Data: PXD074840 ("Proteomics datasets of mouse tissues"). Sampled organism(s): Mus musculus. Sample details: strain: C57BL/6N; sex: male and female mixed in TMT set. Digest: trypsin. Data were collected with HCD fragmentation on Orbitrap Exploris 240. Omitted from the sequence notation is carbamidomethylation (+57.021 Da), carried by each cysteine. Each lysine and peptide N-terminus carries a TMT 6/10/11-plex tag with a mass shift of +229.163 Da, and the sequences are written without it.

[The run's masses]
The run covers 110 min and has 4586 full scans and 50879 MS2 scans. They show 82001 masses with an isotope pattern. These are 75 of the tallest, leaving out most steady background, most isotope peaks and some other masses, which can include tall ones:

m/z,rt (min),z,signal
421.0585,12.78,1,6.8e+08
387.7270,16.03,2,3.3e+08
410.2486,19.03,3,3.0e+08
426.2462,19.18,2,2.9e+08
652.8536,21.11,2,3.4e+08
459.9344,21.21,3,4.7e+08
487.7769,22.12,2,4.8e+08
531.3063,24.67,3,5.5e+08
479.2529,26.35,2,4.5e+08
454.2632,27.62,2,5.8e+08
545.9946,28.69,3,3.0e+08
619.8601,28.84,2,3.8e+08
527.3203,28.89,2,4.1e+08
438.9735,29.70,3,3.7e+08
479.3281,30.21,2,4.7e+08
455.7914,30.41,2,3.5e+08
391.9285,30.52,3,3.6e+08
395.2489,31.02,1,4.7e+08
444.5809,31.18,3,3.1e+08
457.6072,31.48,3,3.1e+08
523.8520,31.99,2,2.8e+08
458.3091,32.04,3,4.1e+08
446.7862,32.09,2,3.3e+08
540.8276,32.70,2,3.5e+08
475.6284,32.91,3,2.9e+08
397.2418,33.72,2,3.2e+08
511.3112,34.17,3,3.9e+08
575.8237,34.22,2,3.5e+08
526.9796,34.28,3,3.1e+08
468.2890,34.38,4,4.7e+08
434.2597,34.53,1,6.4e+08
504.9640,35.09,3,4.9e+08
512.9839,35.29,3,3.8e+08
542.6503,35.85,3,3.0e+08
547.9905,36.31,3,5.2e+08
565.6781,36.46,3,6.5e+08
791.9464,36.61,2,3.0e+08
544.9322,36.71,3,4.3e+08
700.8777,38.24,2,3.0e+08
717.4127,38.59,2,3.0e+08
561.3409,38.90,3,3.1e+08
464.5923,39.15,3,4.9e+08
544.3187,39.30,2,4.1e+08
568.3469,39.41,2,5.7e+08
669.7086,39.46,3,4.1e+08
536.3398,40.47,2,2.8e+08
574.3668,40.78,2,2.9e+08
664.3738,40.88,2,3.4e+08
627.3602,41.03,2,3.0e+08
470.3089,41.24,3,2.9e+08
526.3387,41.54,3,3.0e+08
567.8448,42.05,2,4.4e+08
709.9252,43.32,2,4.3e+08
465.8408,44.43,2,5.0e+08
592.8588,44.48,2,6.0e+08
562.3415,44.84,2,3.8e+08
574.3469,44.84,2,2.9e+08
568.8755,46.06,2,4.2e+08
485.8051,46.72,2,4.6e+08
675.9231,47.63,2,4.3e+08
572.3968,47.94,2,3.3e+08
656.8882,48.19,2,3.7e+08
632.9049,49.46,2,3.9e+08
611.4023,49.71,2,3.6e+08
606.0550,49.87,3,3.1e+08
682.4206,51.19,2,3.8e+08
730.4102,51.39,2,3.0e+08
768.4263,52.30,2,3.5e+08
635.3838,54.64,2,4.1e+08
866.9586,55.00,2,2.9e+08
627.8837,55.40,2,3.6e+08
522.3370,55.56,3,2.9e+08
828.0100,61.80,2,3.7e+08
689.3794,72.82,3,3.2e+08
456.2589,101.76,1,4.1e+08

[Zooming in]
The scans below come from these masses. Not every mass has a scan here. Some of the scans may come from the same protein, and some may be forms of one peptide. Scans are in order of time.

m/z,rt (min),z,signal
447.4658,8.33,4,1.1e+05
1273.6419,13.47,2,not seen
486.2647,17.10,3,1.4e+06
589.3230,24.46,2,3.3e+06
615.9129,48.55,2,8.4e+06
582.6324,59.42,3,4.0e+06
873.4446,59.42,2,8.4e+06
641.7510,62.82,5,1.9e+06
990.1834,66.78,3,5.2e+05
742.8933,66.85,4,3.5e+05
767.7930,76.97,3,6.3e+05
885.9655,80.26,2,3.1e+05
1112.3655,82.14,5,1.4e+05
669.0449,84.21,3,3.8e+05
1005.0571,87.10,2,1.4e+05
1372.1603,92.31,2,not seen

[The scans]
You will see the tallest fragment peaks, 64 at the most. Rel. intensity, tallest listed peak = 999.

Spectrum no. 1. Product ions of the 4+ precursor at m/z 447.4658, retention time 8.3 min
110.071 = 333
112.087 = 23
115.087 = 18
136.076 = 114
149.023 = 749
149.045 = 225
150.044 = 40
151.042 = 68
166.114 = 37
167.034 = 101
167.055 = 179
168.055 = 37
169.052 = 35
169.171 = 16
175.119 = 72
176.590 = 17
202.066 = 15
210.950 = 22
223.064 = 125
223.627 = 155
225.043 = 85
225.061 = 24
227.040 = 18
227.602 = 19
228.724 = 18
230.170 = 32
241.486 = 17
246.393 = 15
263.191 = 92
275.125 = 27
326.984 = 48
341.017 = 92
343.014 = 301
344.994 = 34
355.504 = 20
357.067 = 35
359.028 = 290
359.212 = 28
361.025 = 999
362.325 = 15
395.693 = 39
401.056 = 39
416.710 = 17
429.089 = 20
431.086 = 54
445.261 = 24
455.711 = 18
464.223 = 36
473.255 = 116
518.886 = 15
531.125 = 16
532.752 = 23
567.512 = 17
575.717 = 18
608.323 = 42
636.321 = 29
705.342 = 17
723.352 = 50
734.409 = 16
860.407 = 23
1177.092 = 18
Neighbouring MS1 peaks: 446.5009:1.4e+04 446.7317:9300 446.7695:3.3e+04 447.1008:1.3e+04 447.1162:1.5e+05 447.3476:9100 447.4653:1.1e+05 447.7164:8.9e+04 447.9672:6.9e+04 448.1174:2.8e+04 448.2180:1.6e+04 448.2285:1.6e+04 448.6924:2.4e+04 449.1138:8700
Top candidate: ENYSHHTQDDRR [0.99]
Peaks accounted for:
110.071 = 333 <imm. H>
112.087 = 23 <imm. R-17>
115.087 = 18 <unknown>
136.076 = 114 <imm. Y>
149.023 = 749 <unknown>
149.045 = 225 <unknown>
150.044 = 40 <unknown>
151.042 = 68 <unknown>
166.114 = 37 <y2(2+)>
167.034 = 101 <unknown>
167.055 = 179 <unknown>
168.055 = 37 <unknown>
169.052 = 35 <unknown>
169.171 = 16 <unknown>
175.119 = 72 <y1>
176.590 = 17 <unknown>
202.066 = 15 <unknown>
210.950 = 22 <unknown>
223.064 = 125 <unknown>
223.627 = 155 <y3(2+)>
225.043 = 85 <unknown>
225.061 = 24 <unknown>
227.040 = 18 <unknown>
227.602 = 19 <unknown>
228.724 = 18 <unknown>
230.170 = 32 <cleaved tag>
241.486 = 17 <unknown>
246.393 = 15 <unknown>
263.191 = 92 <unknown>
275.125 = 27 <unknown>
326.984 = 48 <unknown>
341.017 = 92 <unknown>
343.014 = 301 <unknown>
344.994 = 34 <unknown>
355.504 = 20 <y8(3+)>
357.067 = 35 <unknown>
359.028 = 290 <unknown>
359.212 = 28 <b1>
361.025 = 999 <unknown>
362.325 = 15 <unknown>
395.693 = 39 <y6(2+)>
401.056 = 39 <unknown>
416.710 = 17 <unknown>
429.089 = 20 <unknown>
431.086 = 54 <unknown>
445.261 = 24 <a2>
455.711 = 18 <y7-17(2+)>
464.223 = 36 <y7(2+)>
473.255 = 116 <b2>
518.886 = 15 <unknown>
531.125 = 16 <unknown>
532.752 = 23 <y8(2+)>
567.512 = 17 <unknown>
575.717 = 18 <unknown>
608.323 = 42 <a3>
636.321 = 29 <b3>
705.342 = 17 <b4-18>
723.352 = 50 <b4>
734.409 = 16 <unknown>
860.407 = 23 <b5>
1177.092 = 18 <unknown>

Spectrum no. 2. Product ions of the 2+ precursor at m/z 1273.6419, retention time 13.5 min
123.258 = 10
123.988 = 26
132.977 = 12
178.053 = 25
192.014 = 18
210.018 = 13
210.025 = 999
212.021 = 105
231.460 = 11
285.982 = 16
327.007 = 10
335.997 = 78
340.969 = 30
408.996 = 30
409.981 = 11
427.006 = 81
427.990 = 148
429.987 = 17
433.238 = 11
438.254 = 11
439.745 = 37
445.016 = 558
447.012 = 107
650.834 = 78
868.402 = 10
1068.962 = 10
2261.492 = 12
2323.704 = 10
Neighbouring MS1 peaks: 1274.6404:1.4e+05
Top candidate: no peptide assigned

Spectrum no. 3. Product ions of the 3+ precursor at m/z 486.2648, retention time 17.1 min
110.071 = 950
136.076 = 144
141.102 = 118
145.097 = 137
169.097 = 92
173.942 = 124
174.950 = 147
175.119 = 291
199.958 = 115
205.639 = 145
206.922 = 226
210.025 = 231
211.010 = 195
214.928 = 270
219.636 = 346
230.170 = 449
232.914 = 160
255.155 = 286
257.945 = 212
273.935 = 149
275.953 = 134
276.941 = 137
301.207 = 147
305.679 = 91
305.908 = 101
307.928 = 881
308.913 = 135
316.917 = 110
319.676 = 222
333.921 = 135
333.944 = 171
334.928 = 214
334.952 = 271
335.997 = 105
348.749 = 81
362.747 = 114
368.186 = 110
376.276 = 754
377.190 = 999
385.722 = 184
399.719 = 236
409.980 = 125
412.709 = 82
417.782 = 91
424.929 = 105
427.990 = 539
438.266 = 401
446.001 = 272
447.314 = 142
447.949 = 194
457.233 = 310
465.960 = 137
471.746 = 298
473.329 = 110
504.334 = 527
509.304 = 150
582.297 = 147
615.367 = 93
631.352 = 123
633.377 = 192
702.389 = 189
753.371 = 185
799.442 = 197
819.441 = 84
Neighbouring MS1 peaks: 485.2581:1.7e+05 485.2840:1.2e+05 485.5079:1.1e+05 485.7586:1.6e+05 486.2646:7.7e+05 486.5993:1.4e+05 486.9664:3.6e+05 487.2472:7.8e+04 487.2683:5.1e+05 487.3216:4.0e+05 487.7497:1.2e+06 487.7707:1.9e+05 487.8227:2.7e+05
Top candidate: AHAEDAEGAK [0.99]
Peaks accounted for:
110.071 = 950 <imm. H>
136.076 = 144 <unknown>
141.102 = 118 <unknown>
145.097 = 137 <unknown>
169.097 = 92 <unknown>
173.942 = 124 <unknown>
174.950 = 147 <unknown>
175.119 = 291 <unknown>
199.958 = 115 <unknown>
205.639 = 145 <unknown>
206.922 = 226 <unknown>
210.025 = 231 <unknown>
211.010 = 195 <unknown>
214.928 = 270 <unknown>
219.636 = 346 <b2(2+)>
230.170 = 449 <cleaved tag>
232.914 = 160 <unknown>
255.155 = 286 <b3(2+)>
257.945 = 212 <unknown>
273.935 = 149 <unknown>
275.953 = 134 <unknown>
276.941 = 137 <unknown>
301.207 = 147 <b1>
305.679 = 91 <unknown>
305.908 = 101 <unknown>
307.928 = 881 <unknown>
308.913 = 135 <unknown>
316.917 = 110 <unknown>
319.676 = 222 <b4(2+)>
333.921 = 135 <unknown>
333.944 = 171 <unknown>
334.928 = 214 <unknown>
334.952 = 271 <unknown>
335.997 = 105 <unknown>
348.749 = 81 <unknown>
362.747 = 114 <unknown>
368.186 = 110 <b5-18(2+)>
376.276 = 754 <y1>
377.190 = 999 <b5(2+)>
385.722 = 184 <unknown>
399.719 = 236 <unknown>
409.980 = 125 <unknown>
412.709 = 82 <b6(2+)>
417.782 = 91 <unknown>
424.929 = 105 <unknown>
427.990 = 539 <unknown>
438.266 = 401 <b2>
446.001 = 272 <unknown>
447.314 = 142 <y2>
447.949 = 194 <unknown>
457.233 = 310 <unknown>
465.960 = 137 <unknown>
471.746 = 298 <unknown>
473.329 = 110 <unknown>
504.334 = 527 <y3>
509.304 = 150 <b3>
582.297 = 147 <unknown>
615.367 = 93 <y4-18>
631.352 = 123 <unknown>
633.377 = 192 <y4>
702.389 = 189 <unknown>
753.371 = 185 <b5>
799.442 = 197 <unknown>
819.441 = 84 <y6>

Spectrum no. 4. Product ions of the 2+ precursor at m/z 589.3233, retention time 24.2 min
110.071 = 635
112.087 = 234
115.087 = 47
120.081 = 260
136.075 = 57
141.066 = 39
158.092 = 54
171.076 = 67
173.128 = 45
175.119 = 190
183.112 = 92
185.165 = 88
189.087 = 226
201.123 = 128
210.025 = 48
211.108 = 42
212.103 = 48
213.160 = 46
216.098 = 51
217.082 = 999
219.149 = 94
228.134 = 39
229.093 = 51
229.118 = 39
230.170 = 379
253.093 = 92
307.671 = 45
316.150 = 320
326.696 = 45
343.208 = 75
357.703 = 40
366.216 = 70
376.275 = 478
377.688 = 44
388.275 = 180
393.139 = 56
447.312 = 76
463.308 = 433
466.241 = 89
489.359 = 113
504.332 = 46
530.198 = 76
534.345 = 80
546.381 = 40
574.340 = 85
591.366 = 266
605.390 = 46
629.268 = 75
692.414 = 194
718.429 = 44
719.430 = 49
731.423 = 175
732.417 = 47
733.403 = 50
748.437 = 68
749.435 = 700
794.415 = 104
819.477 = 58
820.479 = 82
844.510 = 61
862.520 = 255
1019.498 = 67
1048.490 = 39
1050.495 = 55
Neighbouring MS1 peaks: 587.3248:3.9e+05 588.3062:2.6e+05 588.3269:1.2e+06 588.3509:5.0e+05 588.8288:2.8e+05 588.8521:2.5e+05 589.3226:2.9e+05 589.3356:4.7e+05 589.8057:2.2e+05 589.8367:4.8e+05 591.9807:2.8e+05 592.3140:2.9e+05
Top candidate: no reliable match

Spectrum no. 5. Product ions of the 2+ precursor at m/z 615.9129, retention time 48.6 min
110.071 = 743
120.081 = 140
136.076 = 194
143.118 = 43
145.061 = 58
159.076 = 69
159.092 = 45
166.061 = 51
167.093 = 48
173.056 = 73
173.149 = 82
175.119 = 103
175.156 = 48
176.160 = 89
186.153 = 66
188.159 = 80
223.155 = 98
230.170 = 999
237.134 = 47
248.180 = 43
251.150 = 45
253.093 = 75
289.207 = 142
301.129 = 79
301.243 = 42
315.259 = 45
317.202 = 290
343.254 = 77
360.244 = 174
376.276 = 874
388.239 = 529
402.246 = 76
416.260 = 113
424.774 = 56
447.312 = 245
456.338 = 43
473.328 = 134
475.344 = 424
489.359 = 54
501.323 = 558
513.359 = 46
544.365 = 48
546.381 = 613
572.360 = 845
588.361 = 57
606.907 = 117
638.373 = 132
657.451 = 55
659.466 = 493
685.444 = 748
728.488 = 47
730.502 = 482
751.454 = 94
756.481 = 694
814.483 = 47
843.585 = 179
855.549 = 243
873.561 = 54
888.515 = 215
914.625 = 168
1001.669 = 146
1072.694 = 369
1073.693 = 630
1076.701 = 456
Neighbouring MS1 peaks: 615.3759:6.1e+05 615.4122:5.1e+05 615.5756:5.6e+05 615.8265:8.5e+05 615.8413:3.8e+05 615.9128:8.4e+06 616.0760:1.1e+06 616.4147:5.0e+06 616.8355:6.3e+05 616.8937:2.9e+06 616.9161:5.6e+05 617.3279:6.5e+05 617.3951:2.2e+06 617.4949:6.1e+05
Top candidate: SALALAVK [0.99]
Peaks accounted for:
110.071 = 743 <unknown>
120.081 = 140 <unknown>
136.076 = 194 <unknown>
143.118 = 43 <unknown>
145.061 = 58 <unknown>
159.076 = 69 <unknown>
159.092 = 45 <unknown>
166.061 = 51 <unknown>
167.093 = 48 <unknown>
173.056 = 73 <unknown>
173.149 = 82 <unknown>
175.119 = 103 <unknown>
175.156 = 48 <unknown>
176.160 = 89 <unknown>
186.153 = 66 <unknown>
188.159 = 80 <unknown>
223.155 = 98 <unknown>
230.170 = 999 <cleaved tag>
237.134 = 47 <unknown>
248.180 = 43 <unknown>
251.150 = 45 <unknown>
253.093 = 75 <unknown>
289.207 = 142 <a1>
301.129 = 79 <unknown>
301.243 = 42 <unknown>
315.259 = 45 <unknown>
317.202 = 290 <b1>
343.254 = 77 <unknown>
360.244 = 174 <a2>
376.276 = 874 <y1>
388.239 = 529 <b2>
402.246 = 76 <unknown>
416.260 = 113 <unknown>
424.774 = 56 <unknown>
447.312 = 245 <unknown>
456.338 = 43 <unknown>
473.328 = 134 <a3>
475.344 = 424 <y2>
489.359 = 54 <unknown>
501.323 = 558 <b3>
513.359 = 46 <unknown>
544.365 = 48 <a4>
546.381 = 613 <y3>
572.360 = 845 <b4>
588.361 = 57 <unknown>
606.907 = 117 <prec-18(2+)>
638.373 = 132 <unknown>
657.451 = 55 <a5>
659.466 = 493 <y4>
685.444 = 748 <b5>
728.488 = 47 <a6>
730.502 = 482 <y5>
751.454 = 94 <unknown>
756.481 = 694 <b6>
814.483 = 47 <unknown>
843.585 = 179 <y6>
855.549 = 243 <b7>
873.561 = 54 <unknown>
888.515 = 215 <unknown>
914.625 = 168 <y7>
1001.669 = 146 <unknown>
1072.694 = 369 <unknown>
1073.693 = 630 <unknown>
1076.701 = 456 <unknown>

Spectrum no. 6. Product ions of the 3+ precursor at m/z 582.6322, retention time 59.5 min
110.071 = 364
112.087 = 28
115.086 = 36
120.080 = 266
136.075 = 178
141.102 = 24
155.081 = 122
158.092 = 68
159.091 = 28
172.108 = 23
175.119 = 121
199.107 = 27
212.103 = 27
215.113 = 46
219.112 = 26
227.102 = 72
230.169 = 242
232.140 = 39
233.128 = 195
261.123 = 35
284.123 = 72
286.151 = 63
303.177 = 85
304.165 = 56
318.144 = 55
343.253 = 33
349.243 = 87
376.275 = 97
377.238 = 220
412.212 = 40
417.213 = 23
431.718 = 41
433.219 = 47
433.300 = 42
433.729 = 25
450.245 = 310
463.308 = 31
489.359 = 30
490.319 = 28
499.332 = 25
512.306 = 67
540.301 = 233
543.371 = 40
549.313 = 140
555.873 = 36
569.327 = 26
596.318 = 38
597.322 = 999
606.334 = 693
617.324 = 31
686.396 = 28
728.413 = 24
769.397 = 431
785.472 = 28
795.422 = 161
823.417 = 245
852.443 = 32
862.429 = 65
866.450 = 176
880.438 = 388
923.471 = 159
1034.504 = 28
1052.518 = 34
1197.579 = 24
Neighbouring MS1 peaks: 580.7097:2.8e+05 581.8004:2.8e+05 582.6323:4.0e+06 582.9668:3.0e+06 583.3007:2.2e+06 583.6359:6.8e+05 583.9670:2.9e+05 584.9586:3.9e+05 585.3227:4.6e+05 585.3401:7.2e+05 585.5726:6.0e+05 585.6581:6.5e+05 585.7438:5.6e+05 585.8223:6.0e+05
Top candidate: FYGPEGPYGVFAGR [0.99]
Peaks accounted for:
110.071 = 364 <unknown>
112.087 = 28 <imm. R-17>
115.086 = 36 <unknown>
120.080 = 266 <imm. F>
136.075 = 178 <imm. Y>
141.102 = 24 <unknown>
155.081 = 122 <int GP>
158.092 = 68 <y1-17>
159.091 = 28 <unknown>
172.108 = 23 <unknown>
175.119 = 121 <y1>
199.107 = 27 <int PE-28>
212.103 = 27 <unknown>
215.113 = 46 <y2-17>
219.112 = 26 <int FA>
227.102 = 72 <int PE>
230.169 = 242 <cleaved tag>
232.140 = 39 <y2>
233.128 = 195 <int PY-28>
261.123 = 35 <int PY>
284.123 = 72 <int GPE>
286.151 = 63 <y3-17>
303.177 = 85 <y3>
304.165 = 56 <int GVF>
318.144 = 55 <int YGP>
343.253 = 33 <unknown>
349.243 = 87 <a1>
376.275 = 97 <unknown>
377.238 = 220 <b1>
412.212 = 40 <unknown>
417.213 = 23 <int PYGV>
431.718 = 41 <unknown>
433.219 = 47 <y4-17>
433.300 = 42 <unknown>
433.729 = 25 <y8(2+)>
450.245 = 310 <y4>
463.308 = 31 <unknown>
489.359 = 30 <unknown>
490.319 = 28 <unknown>
499.332 = 25 <unknown>
512.306 = 67 <a2>
540.301 = 233 <b2>
543.371 = 40 <unknown>
549.313 = 140 <y5>
555.873 = 36 <unknown>
569.327 = 26 <a3>
596.318 = 38 <unknown>
597.322 = 999 <b3>
606.334 = 693 <y6>
617.324 = 31 <unknown>
686.396 = 28 <unknown>
728.413 = 24 <unknown>
769.397 = 431 <y7>
785.472 = 28 <unknown>
795.422 = 161 <a5>
823.417 = 245 <b5>
852.443 = 32 <a6>
862.429 = 65 <b6-18>
866.450 = 176 <y8>
880.438 = 388 <b6>
923.471 = 159 <y9>
1034.504 = 28 <y10-18>
1052.518 = 34 <y10>
1197.579 = 24 <b9>

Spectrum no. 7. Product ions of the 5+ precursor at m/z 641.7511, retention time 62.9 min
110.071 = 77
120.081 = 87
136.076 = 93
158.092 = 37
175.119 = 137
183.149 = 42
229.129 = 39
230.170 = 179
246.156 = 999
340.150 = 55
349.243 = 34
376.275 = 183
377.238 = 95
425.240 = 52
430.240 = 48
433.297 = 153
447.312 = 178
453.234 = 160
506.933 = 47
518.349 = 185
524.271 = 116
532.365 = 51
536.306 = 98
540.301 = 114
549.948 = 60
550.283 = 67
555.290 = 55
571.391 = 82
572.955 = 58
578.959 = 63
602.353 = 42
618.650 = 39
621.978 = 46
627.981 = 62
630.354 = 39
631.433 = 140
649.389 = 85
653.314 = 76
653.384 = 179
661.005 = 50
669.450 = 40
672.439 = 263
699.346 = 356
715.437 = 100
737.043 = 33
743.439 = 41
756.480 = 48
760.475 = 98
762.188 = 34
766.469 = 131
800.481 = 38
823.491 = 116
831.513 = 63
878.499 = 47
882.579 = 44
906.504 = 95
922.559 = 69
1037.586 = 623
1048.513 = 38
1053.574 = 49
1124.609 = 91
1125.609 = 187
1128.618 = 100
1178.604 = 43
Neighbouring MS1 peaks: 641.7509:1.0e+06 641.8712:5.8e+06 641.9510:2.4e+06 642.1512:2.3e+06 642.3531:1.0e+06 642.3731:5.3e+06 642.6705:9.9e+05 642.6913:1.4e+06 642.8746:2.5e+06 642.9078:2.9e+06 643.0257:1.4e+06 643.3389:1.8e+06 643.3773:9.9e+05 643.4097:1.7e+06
Top candidate: GMHPNKEEHESFVDINPLTGIILR [0.99]
Peaks accounted for:
110.071 = 77 <imm. H>
120.081 = 87 <imm. F>
136.076 = 93 <unknown>
158.092 = 37 <y1-17>
175.119 = 137 <y1>
183.149 = 42 <unknown>
229.129 = 39 <unknown>
230.170 = 179 <cleaved tag>
246.156 = 999 <unknown>
340.150 = 55 <unknown>
349.243 = 34 <unknown>
376.275 = 183 <unknown>
377.238 = 95 <unknown>
425.240 = 52 <unknown>
430.240 = 48 <unknown>
433.297 = 153 <unknown>
447.312 = 178 <unknown>
453.234 = 160 <unknown>
506.933 = 47 <b9(3+)>
518.349 = 185 <unknown>
524.271 = 116 <unknown>
532.365 = 51 <unknown>
536.306 = 98 <unknown>
540.301 = 114 <unknown>
549.948 = 60 <b10(3+)>
550.283 = 67 <b10(3+)+i>
555.290 = 55 <b3>
571.391 = 82 <y5>
572.955 = 58 <unknown>
578.959 = 63 <b11(3+)>
602.353 = 42 <unknown>
618.650 = 39 <unknown>
621.978 = 46 <unknown>
627.981 = 62 <b12(3+)>
630.354 = 39 <unknown>
631.433 = 140 <unknown>
649.389 = 85 <unknown>
653.314 = 76 <unknown>
653.384 = 179 <unknown>
661.005 = 50 <b13(3+)>
669.450 = 40 <unknown>
672.439 = 263 <y6>
699.346 = 356 <b14(3+)>
715.437 = 100 <unknown>
737.043 = 33 <b15(3+)>
743.439 = 41 <unknown>
756.480 = 48 <unknown>
760.475 = 98 <unknown>
762.188 = 34 <unknown>
766.469 = 131 <unknown>
800.481 = 38 <unknown>
823.491 = 116 <unknown>
831.513 = 63 <unknown>
878.499 = 47 <unknown>
882.579 = 44 <y8>
906.504 = 95 <unknown>
922.559 = 69 <unknown>
1037.586 = 623 <unknown>
1048.513 = 38 <b14(2+)>
1053.574 = 49 <unknown>
1124.609 = 91 <unknown>
1125.609 = 187 <unknown>
1128.618 = 100 <unknown>
1178.604 = 43 <unknown>
Likely interfering peptide: FYLLGVDAR, 2+, precursor 641.87. Ions: y2 246.156, b2 540.301, y6 630.354, b3 653.384, y7 743.439, b4 766.469, b5 823.491, y8 906.504, b6 922.559, b7 1037.586

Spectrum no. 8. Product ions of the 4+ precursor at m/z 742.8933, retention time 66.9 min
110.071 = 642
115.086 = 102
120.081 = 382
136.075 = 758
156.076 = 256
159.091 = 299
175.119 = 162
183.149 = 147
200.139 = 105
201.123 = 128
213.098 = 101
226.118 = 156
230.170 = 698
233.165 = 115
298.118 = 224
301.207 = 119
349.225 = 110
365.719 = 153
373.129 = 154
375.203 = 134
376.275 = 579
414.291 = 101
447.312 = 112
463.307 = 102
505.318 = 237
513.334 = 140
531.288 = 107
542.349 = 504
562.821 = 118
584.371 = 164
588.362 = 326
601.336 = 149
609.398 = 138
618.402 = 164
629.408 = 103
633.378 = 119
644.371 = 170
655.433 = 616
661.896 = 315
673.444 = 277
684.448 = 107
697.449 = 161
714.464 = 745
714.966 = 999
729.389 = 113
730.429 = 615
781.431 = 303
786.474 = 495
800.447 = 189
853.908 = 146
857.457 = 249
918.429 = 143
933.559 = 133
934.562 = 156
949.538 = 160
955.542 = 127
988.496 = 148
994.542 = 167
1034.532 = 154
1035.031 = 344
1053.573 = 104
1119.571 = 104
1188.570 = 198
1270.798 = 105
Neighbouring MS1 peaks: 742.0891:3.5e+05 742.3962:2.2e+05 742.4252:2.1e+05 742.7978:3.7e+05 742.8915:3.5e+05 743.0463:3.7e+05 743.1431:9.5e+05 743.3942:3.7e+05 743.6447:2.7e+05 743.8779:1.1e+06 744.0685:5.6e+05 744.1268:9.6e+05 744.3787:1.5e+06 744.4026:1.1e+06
Top candidate: AIQIMYQNLQQDGLENVHLEQVR [0.99]
Peaks accounted for:
110.071 = 642 <imm. H>
115.086 = 102 <unknown>
120.081 = 382 <unknown>
136.075 = 758 <imm. Y>
156.076 = 256 <unknown>
159.091 = 299 <unknown>
175.119 = 162 <y1>
183.149 = 147 <unknown>
200.139 = 105 <unknown>
201.123 = 128 <unknown>
213.098 = 101 <unknown>
226.118 = 156 <unknown>
230.170 = 698 <cleaved tag>
233.165 = 115 <unknown>
298.118 = 224 <unknown>
301.207 = 119 <b1>
349.225 = 110 <unknown>
365.719 = 153 <unknown>
373.129 = 154 <unknown>
375.203 = 134 <y9(3+)>
376.275 = 579 <unknown>
414.291 = 101 <b2>
447.312 = 112 <unknown>
463.307 = 102 <unknown>
505.318 = 237 <unknown>
513.334 = 140 <unknown>
531.288 = 107 <y4>
542.349 = 504 <b3>
562.821 = 118 <unknown>
584.371 = 164 <unknown>
588.362 = 326 <unknown>
601.336 = 149 <unknown>
609.398 = 138 <unknown>
618.402 = 164 <unknown>
629.408 = 103 <unknown>
633.378 = 119 <unknown>
644.371 = 170 <y5>
655.433 = 616 <b4>
661.896 = 315 <unknown>
673.444 = 277 <unknown>
684.448 = 107 <unknown>
697.449 = 161 <unknown>
714.464 = 745 <unknown>
714.966 = 999 <unknown>
729.389 = 113 <unknown>
730.429 = 615 <unknown>
781.431 = 303 <y6>
786.474 = 495 <b5>
800.447 = 189 <unknown>
853.908 = 146 <unknown>
857.457 = 249 <unknown>
918.429 = 143 <unknown>
933.559 = 133 <unknown>
934.562 = 156 <unknown>
949.538 = 160 <b6>
955.542 = 127 <unknown>
988.496 = 148 <unknown>
994.542 = 167 <y8>
1034.532 = 154 <unknown>
1035.031 = 344 <unknown>
1053.573 = 104 <unknown>
1119.571 = 104 <unknown>
1188.570 = 198 <unknown>
1270.798 = 105 <unknown>
Likely interfering peptide: ELEQQMQQILDDTSEPQPGEAK, 4+, precursor 743.88. Ions: y1 376.275, y2 447.312, b3 601.336, y4 633.378, y5 730.429, b5 857.457, y7 955.542, b6 988.496

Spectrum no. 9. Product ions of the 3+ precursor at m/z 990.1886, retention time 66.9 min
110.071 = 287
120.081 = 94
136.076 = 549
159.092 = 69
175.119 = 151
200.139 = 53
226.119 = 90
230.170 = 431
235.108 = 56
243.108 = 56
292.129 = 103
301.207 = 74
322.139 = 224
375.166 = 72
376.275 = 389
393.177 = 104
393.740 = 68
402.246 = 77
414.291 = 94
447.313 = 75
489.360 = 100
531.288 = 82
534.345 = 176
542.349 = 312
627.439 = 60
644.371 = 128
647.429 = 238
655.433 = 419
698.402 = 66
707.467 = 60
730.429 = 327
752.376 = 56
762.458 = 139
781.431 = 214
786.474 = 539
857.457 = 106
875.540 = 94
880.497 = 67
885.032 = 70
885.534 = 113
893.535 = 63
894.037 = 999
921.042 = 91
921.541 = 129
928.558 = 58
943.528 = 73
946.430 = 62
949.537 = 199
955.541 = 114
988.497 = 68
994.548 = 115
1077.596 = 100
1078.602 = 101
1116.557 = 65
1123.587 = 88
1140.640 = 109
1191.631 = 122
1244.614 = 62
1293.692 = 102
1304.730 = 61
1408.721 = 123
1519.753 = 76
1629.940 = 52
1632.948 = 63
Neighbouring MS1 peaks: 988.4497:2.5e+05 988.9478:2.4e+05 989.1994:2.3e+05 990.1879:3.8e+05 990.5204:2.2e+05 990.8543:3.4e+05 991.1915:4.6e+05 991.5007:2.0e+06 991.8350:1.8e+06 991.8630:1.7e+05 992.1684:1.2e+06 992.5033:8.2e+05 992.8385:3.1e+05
The same neutral mass as scan 8, in a different charge state and at about the same time. Recurring here: that scan's b4, b5, b6, y1, y4, y5, y6 and y8.
Top candidate: AIQIMYQNLQQDGLENVHLEQVR [0.99]
Peaks accounted for:
110.071 = 287 <imm. H>
120.081 = 94 <unknown>
136.076 = 549 <imm. Y>
159.092 = 69 <unknown>
175.119 = 151 <y1>
200.139 = 53 <unknown>
226.119 = 90 <unknown>
230.170 = 431 <cleaved tag>
235.108 = 56 <unknown>
243.108 = 56 <int QN>
292.129 = 103 <int YQ>
301.207 = 74 <b1>
322.139 = 224 <unknown>
375.166 = 72 <unknown>
376.275 = 389 <unknown>
393.177 = 104 <unknown>
393.740 = 68 <unknown>
402.246 = 77 <y3>
414.291 = 94 <b2>
447.313 = 75 <unknown>
489.360 = 100 <unknown>
531.288 = 82 <y4>
534.345 = 176 <unknown>
542.349 = 312 <b3>
627.439 = 60 <a4>
644.371 = 128 <y5>
647.429 = 238 <unknown>
655.433 = 419 <b4>
698.402 = 66 <unknown>
707.467 = 60 <unknown>
730.429 = 327 <unknown>
752.376 = 56 <unknown>
762.458 = 139 <unknown>
781.431 = 214 <y6>
786.474 = 539 <b5>
857.457 = 106 <unknown>
875.540 = 94 <unknown>
880.497 = 67 <y7>
885.032 = 70 <unknown>
885.534 = 113 <unknown>
893.535 = 63 <unknown>
894.037 = 999 <unknown>
921.042 = 91 <unknown>
921.541 = 129 <a6>
928.558 = 58 <unknown>
943.528 = 73 <unknown>
946.430 = 62 <unknown>
949.537 = 199 <b6>
955.541 = 114 <unknown>
988.497 = 68 <unknown>
994.548 = 115 <y8>
1077.596 = 100 <b7>
1078.602 = 101 <b7+i>
1116.557 = 65 <unknown>
1123.587 = 88 <y9>
1140.640 = 109 <unknown>
1191.631 = 122 <b8>
1244.614 = 62 <unknown>
1293.692 = 102 <y11>
1304.730 = 61 <b9>
1408.721 = 123 <y12>
1519.753 = 76 <y13-17>
1629.940 = 52 <unknown>
1632.948 = 63 <unknown>

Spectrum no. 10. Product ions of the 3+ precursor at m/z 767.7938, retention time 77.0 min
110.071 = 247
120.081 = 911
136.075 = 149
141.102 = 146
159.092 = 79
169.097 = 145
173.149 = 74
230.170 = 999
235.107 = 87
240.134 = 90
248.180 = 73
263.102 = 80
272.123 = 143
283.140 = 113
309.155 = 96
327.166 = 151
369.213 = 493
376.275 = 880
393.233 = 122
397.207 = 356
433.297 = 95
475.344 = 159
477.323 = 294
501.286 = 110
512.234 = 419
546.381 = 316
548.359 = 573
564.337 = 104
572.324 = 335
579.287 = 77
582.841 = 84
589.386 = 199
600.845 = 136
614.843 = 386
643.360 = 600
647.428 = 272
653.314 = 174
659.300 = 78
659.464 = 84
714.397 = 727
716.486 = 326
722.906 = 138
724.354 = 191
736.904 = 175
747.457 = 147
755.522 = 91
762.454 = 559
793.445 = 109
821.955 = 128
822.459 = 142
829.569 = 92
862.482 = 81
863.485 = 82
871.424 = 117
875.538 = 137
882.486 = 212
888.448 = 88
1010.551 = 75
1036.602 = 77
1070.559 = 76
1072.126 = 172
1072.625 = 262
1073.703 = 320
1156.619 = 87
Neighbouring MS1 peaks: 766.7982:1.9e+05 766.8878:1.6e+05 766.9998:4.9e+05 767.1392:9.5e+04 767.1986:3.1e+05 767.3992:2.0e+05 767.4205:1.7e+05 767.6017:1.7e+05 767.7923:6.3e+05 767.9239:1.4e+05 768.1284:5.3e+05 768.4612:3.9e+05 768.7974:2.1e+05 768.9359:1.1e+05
Top candidate: YMEAFKPFLGIGLK [0.99]
Peaks accounted for:
110.071 = 247 <unknown>
120.081 = 911 <imm. F>
136.075 = 149 <imm. Y>
141.102 = 146 <unknown>
159.092 = 79 <unknown>
169.097 = 145 <unknown>
173.149 = 74 <unknown>
230.170 = 999 <cleaved tag>
235.107 = 87 <unknown>
240.134 = 90 <unknown>
248.180 = 73 <unknown>
263.102 = 80 <unknown>
272.123 = 143 <unknown>
283.140 = 113 <unknown>
309.155 = 96 <unknown>
327.166 = 151 <unknown>
369.213 = 493 <unknown>
376.275 = 880 <y1>
393.233 = 122 <b1>
397.207 = 356 <unknown>
433.297 = 95 <unknown>
475.344 = 159 <unknown>
477.323 = 294 <unknown>
501.286 = 110 <unknown>
512.234 = 419 <unknown>
546.381 = 316 <y3>
548.359 = 573 <unknown>
564.337 = 104 <unknown>
572.324 = 335 <unknown>
579.287 = 77 <unknown>
582.841 = 84 <unknown>
589.386 = 199 <unknown>
600.845 = 136 <unknown>
614.843 = 386 <b6(2+)>
643.360 = 600 <unknown>
647.428 = 272 <unknown>
653.314 = 174 <b3>
659.300 = 78 <unknown>
659.464 = 84 <y4>
714.397 = 727 <unknown>
716.486 = 326 <y5>
722.906 = 138 <unknown>
724.354 = 191 <b4>
736.904 = 175 <b8(2+)>
747.457 = 147 <unknown>
755.522 = 91 <unknown>
762.454 = 559 <unknown>
793.445 = 109 <b9(2+)>
821.955 = 128 <b10(2+)>
822.459 = 142 <b10(2+)+i>
829.569 = 92 <y6>
862.482 = 81 <unknown>
863.485 = 82 <unknown>
871.424 = 117 <b5>
875.538 = 137 <unknown>
882.486 = 212 <unknown>
888.448 = 88 <unknown>
1010.551 = 75 <unknown>
1036.602 = 77 <unknown>
1070.559 = 76 <unknown>
1072.126 = 172 <unknown>
1072.625 = 262 <unknown>
1073.703 = 320 <unknown>
1156.619 = 87 <unknown>

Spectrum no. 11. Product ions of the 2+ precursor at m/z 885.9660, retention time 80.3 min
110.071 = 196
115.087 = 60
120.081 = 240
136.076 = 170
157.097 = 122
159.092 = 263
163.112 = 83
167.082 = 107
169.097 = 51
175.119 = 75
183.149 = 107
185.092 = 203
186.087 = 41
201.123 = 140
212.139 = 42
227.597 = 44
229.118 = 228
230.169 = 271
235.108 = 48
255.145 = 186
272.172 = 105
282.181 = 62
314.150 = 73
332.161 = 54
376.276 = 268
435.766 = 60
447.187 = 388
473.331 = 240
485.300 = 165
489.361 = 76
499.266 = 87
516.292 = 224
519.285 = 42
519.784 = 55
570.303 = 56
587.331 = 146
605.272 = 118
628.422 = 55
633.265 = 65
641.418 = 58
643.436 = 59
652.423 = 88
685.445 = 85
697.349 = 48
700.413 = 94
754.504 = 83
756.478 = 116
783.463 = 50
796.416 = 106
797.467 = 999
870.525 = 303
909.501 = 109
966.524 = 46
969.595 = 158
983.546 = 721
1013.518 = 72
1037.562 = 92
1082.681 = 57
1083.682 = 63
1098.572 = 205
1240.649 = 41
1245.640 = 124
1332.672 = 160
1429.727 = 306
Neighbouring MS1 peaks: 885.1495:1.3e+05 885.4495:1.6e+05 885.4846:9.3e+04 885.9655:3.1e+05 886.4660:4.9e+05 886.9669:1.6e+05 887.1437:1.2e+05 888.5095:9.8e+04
Top candidate: unknown

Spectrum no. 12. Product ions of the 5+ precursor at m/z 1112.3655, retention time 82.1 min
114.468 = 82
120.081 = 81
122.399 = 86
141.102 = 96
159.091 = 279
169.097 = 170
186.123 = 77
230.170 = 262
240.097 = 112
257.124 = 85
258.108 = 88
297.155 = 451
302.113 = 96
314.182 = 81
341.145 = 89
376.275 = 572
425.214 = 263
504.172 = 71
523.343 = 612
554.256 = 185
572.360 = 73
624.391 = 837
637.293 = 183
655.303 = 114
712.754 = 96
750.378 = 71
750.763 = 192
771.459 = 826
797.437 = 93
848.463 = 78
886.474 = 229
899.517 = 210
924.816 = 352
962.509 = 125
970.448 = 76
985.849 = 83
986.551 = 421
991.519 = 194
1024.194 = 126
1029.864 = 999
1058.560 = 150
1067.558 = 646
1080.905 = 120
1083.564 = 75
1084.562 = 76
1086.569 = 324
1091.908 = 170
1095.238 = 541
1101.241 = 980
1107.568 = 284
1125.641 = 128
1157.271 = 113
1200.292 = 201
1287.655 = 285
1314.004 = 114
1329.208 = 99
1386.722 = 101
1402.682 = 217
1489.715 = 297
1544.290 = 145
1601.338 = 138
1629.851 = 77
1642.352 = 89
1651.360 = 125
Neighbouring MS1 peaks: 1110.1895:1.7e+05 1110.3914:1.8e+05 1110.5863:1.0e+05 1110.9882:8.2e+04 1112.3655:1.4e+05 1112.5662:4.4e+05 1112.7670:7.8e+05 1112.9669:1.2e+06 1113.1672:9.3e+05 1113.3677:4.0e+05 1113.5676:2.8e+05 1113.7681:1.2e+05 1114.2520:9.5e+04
Top candidate: GLATFCLDKEALKDEYDDLSDLTPAQQETLSDWDSQFTFK [0.99]
Peaks accounted for:
114.468 = 82 <unknown>
120.081 = 81 <imm. F>
122.399 = 86 <unknown>
141.102 = 96 <int PA-28>
159.091 = 279 <imm. W>
169.097 = 170 <int PA>
186.123 = 77 <unknown>
230.170 = 262 <cleaved tag>
240.097 = 112 <int QE-18>
257.124 = 85 <int QQ>
258.108 = 88 <int QE>
297.155 = 451 <int PAQ>
302.113 = 96 <int DW>
314.182 = 81 <unknown>
341.145 = 89 <unknown>
376.275 = 572 <y1>
425.214 = 263 <int PAQQ>
504.172 = 71 <int SDWD>
523.343 = 612 <y2>
554.256 = 185 <int PAQQE>
572.360 = 73 <b4>
624.391 = 837 <y3>
637.293 = 183 <unknown>
655.303 = 114 <int PAQQET>
712.754 = 96 <unknown>
750.378 = 71 <unknown>
750.763 = 192 <b14(3+)>
771.459 = 826 <y4>
797.437 = 93 <b10(2+)>
848.463 = 78 <unknown>
886.474 = 229 <b17(3+)>
899.517 = 210 <y5>
924.816 = 352 <b18(3+)>
962.509 = 125 <b19(3+)>
970.448 = 76 <unknown>
985.849 = 83 <unknown>
986.551 = 421 <y6>
991.519 = 194 <b20(3+)>
1024.194 = 126 <unknown>
1029.864 = 999 <b21(3+)>
1058.560 = 150 <unknown>
1067.558 = 646 <b22(3+)>
1080.905 = 120 <unknown>
1083.564 = 75 <y7-18>
1084.562 = 76 <y7-18+i>
1086.569 = 324 <unknown>
1091.908 = 170 <unknown>
1095.238 = 541 <unknown>
1101.241 = 980 <b23(3+)>
1107.568 = 284 <b8>
1125.641 = 128 <b14(2+)>
1157.271 = 113 <b25(3+)>
1200.292 = 201 <unknown>
1287.655 = 285 <y8>
1314.004 = 114 <unknown>
1329.208 = 99 <b17(2+)>
1386.722 = 101 <b18(2+)>
1402.682 = 217 <y9>
1489.715 = 297 <y10>
1544.290 = 145 <b21(2+)>
1601.338 = 138 <unknown>
1629.851 = 77 <unknown>
1642.352 = 89 <b23-18(2+)>
1651.360 = 125 <b23(2+)>

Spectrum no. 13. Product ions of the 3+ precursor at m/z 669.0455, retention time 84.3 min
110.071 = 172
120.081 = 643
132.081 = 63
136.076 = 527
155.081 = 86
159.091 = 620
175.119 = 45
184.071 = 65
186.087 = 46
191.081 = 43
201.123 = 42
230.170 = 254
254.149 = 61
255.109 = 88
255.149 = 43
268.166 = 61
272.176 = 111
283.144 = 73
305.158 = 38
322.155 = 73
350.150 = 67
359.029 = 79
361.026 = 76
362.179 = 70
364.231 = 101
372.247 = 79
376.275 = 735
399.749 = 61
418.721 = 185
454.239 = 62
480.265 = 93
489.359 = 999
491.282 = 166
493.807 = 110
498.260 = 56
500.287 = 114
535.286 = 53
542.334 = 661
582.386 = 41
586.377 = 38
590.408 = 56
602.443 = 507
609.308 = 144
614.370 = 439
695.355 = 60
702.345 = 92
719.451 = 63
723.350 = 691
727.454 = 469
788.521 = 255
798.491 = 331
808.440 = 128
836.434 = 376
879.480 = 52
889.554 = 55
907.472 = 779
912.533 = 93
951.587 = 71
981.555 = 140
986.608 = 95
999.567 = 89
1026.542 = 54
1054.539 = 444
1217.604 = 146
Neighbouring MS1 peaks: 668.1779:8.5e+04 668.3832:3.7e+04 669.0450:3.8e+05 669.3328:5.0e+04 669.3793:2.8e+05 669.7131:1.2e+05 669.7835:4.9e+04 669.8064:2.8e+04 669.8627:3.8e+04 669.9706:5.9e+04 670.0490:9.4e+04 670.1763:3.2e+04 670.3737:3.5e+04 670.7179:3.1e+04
Top candidate: SYENLAFYWILK [0.99]
Peaks accounted for:
110.071 = 172 <unknown>
120.081 = 643 <imm. F>
132.081 = 63 <unknown>
136.076 = 527 <imm. Y>
155.081 = 86 <unknown>
159.091 = 620 <imm. W>
175.119 = 45 <unknown>
184.071 = 65 <unknown>
186.087 = 46 <unknown>
191.081 = 43 <unknown>
201.123 = 42 <unknown>
230.170 = 254 <cleaved tag>
254.149 = 61 <unknown>
255.109 = 88 <unknown>
255.149 = 43 <unknown>
268.166 = 61 <unknown>
272.176 = 111 <unknown>
283.144 = 73 <unknown>
305.158 = 38 <unknown>
322.155 = 73 <int YW-28>
350.150 = 67 <int YW>
359.029 = 79 <unknown>
361.026 = 76 <unknown>
362.179 = 70 <unknown>
364.231 = 101 <unknown>
372.247 = 79 <unknown>
376.275 = 735 <y1>
399.749 = 61 <unknown>
418.721 = 185 <unknown>
454.239 = 62 <unknown>
480.265 = 93 <b2>
489.359 = 999 <y2>
491.282 = 166 <unknown>
493.807 = 110 <unknown>
498.260 = 56 <unknown>
500.287 = 114 <unknown>
535.286 = 53 <unknown>
542.334 = 661 <unknown>
582.386 = 41 <unknown>
586.377 = 38 <unknown>
590.408 = 56 <unknown>
602.443 = 507 <y3>
609.308 = 144 <b3>
614.370 = 439 <unknown>
695.355 = 60 <a4>
702.345 = 92 <unknown>
719.451 = 63 <unknown>
723.350 = 691 <b4>
727.454 = 469 <unknown>
788.521 = 255 <y4>
798.491 = 331 <unknown>
808.440 = 128 <a5>
836.434 = 376 <b5>
879.480 = 52 <a6>
889.554 = 55 <unknown>
907.472 = 779 <b6>
912.533 = 93 <unknown>
951.587 = 71 <y5>
981.555 = 140 <unknown>
986.608 = 95 <unknown>
999.567 = 89 <unknown>
1026.542 = 54 <a7>
1054.539 = 444 <b7>
1217.604 = 146 <b8>

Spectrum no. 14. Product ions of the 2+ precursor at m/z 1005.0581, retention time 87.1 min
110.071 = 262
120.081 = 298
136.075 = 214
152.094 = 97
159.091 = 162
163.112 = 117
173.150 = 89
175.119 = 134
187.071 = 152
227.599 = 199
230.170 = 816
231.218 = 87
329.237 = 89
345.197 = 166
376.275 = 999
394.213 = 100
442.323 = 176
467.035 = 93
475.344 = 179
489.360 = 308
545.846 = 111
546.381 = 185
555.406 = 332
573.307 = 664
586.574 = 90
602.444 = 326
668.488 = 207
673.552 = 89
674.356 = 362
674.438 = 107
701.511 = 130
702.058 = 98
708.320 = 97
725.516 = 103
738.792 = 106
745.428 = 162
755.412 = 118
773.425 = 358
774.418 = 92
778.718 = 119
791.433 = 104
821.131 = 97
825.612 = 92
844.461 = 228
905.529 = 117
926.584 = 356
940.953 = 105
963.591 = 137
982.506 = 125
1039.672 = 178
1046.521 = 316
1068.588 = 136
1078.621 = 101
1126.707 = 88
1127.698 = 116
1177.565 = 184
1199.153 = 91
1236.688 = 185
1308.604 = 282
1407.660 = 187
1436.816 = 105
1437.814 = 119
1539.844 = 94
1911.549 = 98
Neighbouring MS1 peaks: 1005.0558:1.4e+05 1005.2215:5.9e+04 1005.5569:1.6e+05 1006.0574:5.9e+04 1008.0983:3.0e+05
Top candidate: DLDTVASDMMVLLK [0.99]
Peaks accounted for:
110.071 = 262 <unknown>
120.081 = 298 <unknown>
136.075 = 214 <unknown>
152.094 = 97 <unknown>
159.091 = 162 <unknown>
163.112 = 117 <unknown>
173.150 = 89 <unknown>
175.119 = 134 <unknown>
187.071 = 152 <unknown>
227.599 = 199 <unknown>
230.170 = 816 <cleaved tag>
231.218 = 87 <unknown>
329.237 = 89 <unknown>
345.197 = 166 <b1>
376.275 = 999 <y1>
394.213 = 100 <unknown>
442.323 = 176 <unknown>
467.035 = 93 <unknown>
475.344 = 179 <unknown>
489.360 = 308 <y2>
545.846 = 111 <unknown>
546.381 = 185 <unknown>
555.406 = 332 <unknown>
573.307 = 664 <b3>
586.574 = 90 <unknown>
602.444 = 326 <y3>
668.488 = 207 <unknown>
673.552 = 89 <unknown>
674.356 = 362 <b4>
674.438 = 107 <unknown>
701.511 = 130 <y4>
702.058 = 98 <unknown>
708.320 = 97 <unknown>
725.516 = 103 <unknown>
738.792 = 106 <unknown>
745.428 = 162 <a5>
755.412 = 118 <b5-18>
773.425 = 358 <b5>
774.418 = 92 <unknown>
778.718 = 119 <unknown>
791.433 = 104 <unknown>
821.131 = 97 <unknown>
825.612 = 92 <unknown>
844.461 = 228 <b6>
905.529 = 117 <unknown>
926.584 = 356 <unknown>
940.953 = 105 <unknown>
963.591 = 137 <y6>
982.506 = 125 <unknown>
1039.672 = 178 <unknown>
1046.521 = 316 <b8>
1068.588 = 136 <unknown>
1078.621 = 101 <y7>
1126.707 = 88 <unknown>
1127.698 = 116 <unknown>
1177.565 = 184 <b9>
1199.153 = 91 <unknown>
1236.688 = 185 <y9>
1308.604 = 282 <b10>
1407.660 = 187 <b11>
1436.816 = 105 <y11>
1437.814 = 119 <y11+i>
1539.844 = 94 <unknown>
1911.549 = 98 <unknown>

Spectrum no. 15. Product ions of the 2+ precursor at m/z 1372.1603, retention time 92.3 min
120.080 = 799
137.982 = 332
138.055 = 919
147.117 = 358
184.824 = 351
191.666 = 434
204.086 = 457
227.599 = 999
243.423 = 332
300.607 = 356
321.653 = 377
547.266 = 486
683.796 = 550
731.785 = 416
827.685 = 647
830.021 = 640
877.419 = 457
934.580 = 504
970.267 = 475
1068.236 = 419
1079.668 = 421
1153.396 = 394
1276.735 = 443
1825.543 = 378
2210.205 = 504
Top candidate: no confident match

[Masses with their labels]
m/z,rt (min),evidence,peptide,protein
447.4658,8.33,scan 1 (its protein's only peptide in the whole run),ENYSHHTQDDRR,Taf15 (rests on one peptide)
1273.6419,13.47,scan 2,unknown,-
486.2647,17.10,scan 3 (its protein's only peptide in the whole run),AHAEDAEGAK,Nags (rests on one peptide)
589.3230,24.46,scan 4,unknown,-
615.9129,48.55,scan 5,SALALAVK,Psma4
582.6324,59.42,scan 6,FYGPEGPYGVFAGR,Pgrmc1
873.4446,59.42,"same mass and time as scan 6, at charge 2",FYGPEGPYGVFAGR,Pgrmc1
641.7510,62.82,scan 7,GMHPNKEEHESFVDINPLTGIILR,Scarb2
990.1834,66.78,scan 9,AIQIMYQNLQQDGLENVHLEQVR,Cpq
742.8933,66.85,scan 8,AIQIMYQNLQQDGLENVHLEQVR,Cpq
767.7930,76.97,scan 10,YMEAFKPFLGIGLK,Kpnb1
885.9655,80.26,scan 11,unknown,-
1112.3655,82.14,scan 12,GLATFCLDKEALKDEYDDLSDLTPAQQETLSDWDSQFTFK,Pgrmc1
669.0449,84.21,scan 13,SYENLAFYWILK,Scpep1
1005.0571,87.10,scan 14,DLDTVASDMMVLLK,Scpep1
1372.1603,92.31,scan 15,unknown,-

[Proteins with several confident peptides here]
- Scans 6 and 12: 2 peptides of Membrane-associated progesterone receptor component 1 (Pgrmc1, O55022). These scans cover residues 106-119 and 124-163 of its 195 residues.
- Scans 13 and 14: 2 peptides of Retinoid-inducible serine carboxypeptidase (Scpep1, Q920A5). These scans cover residues 134-147 and 417-428 of its 452 residues.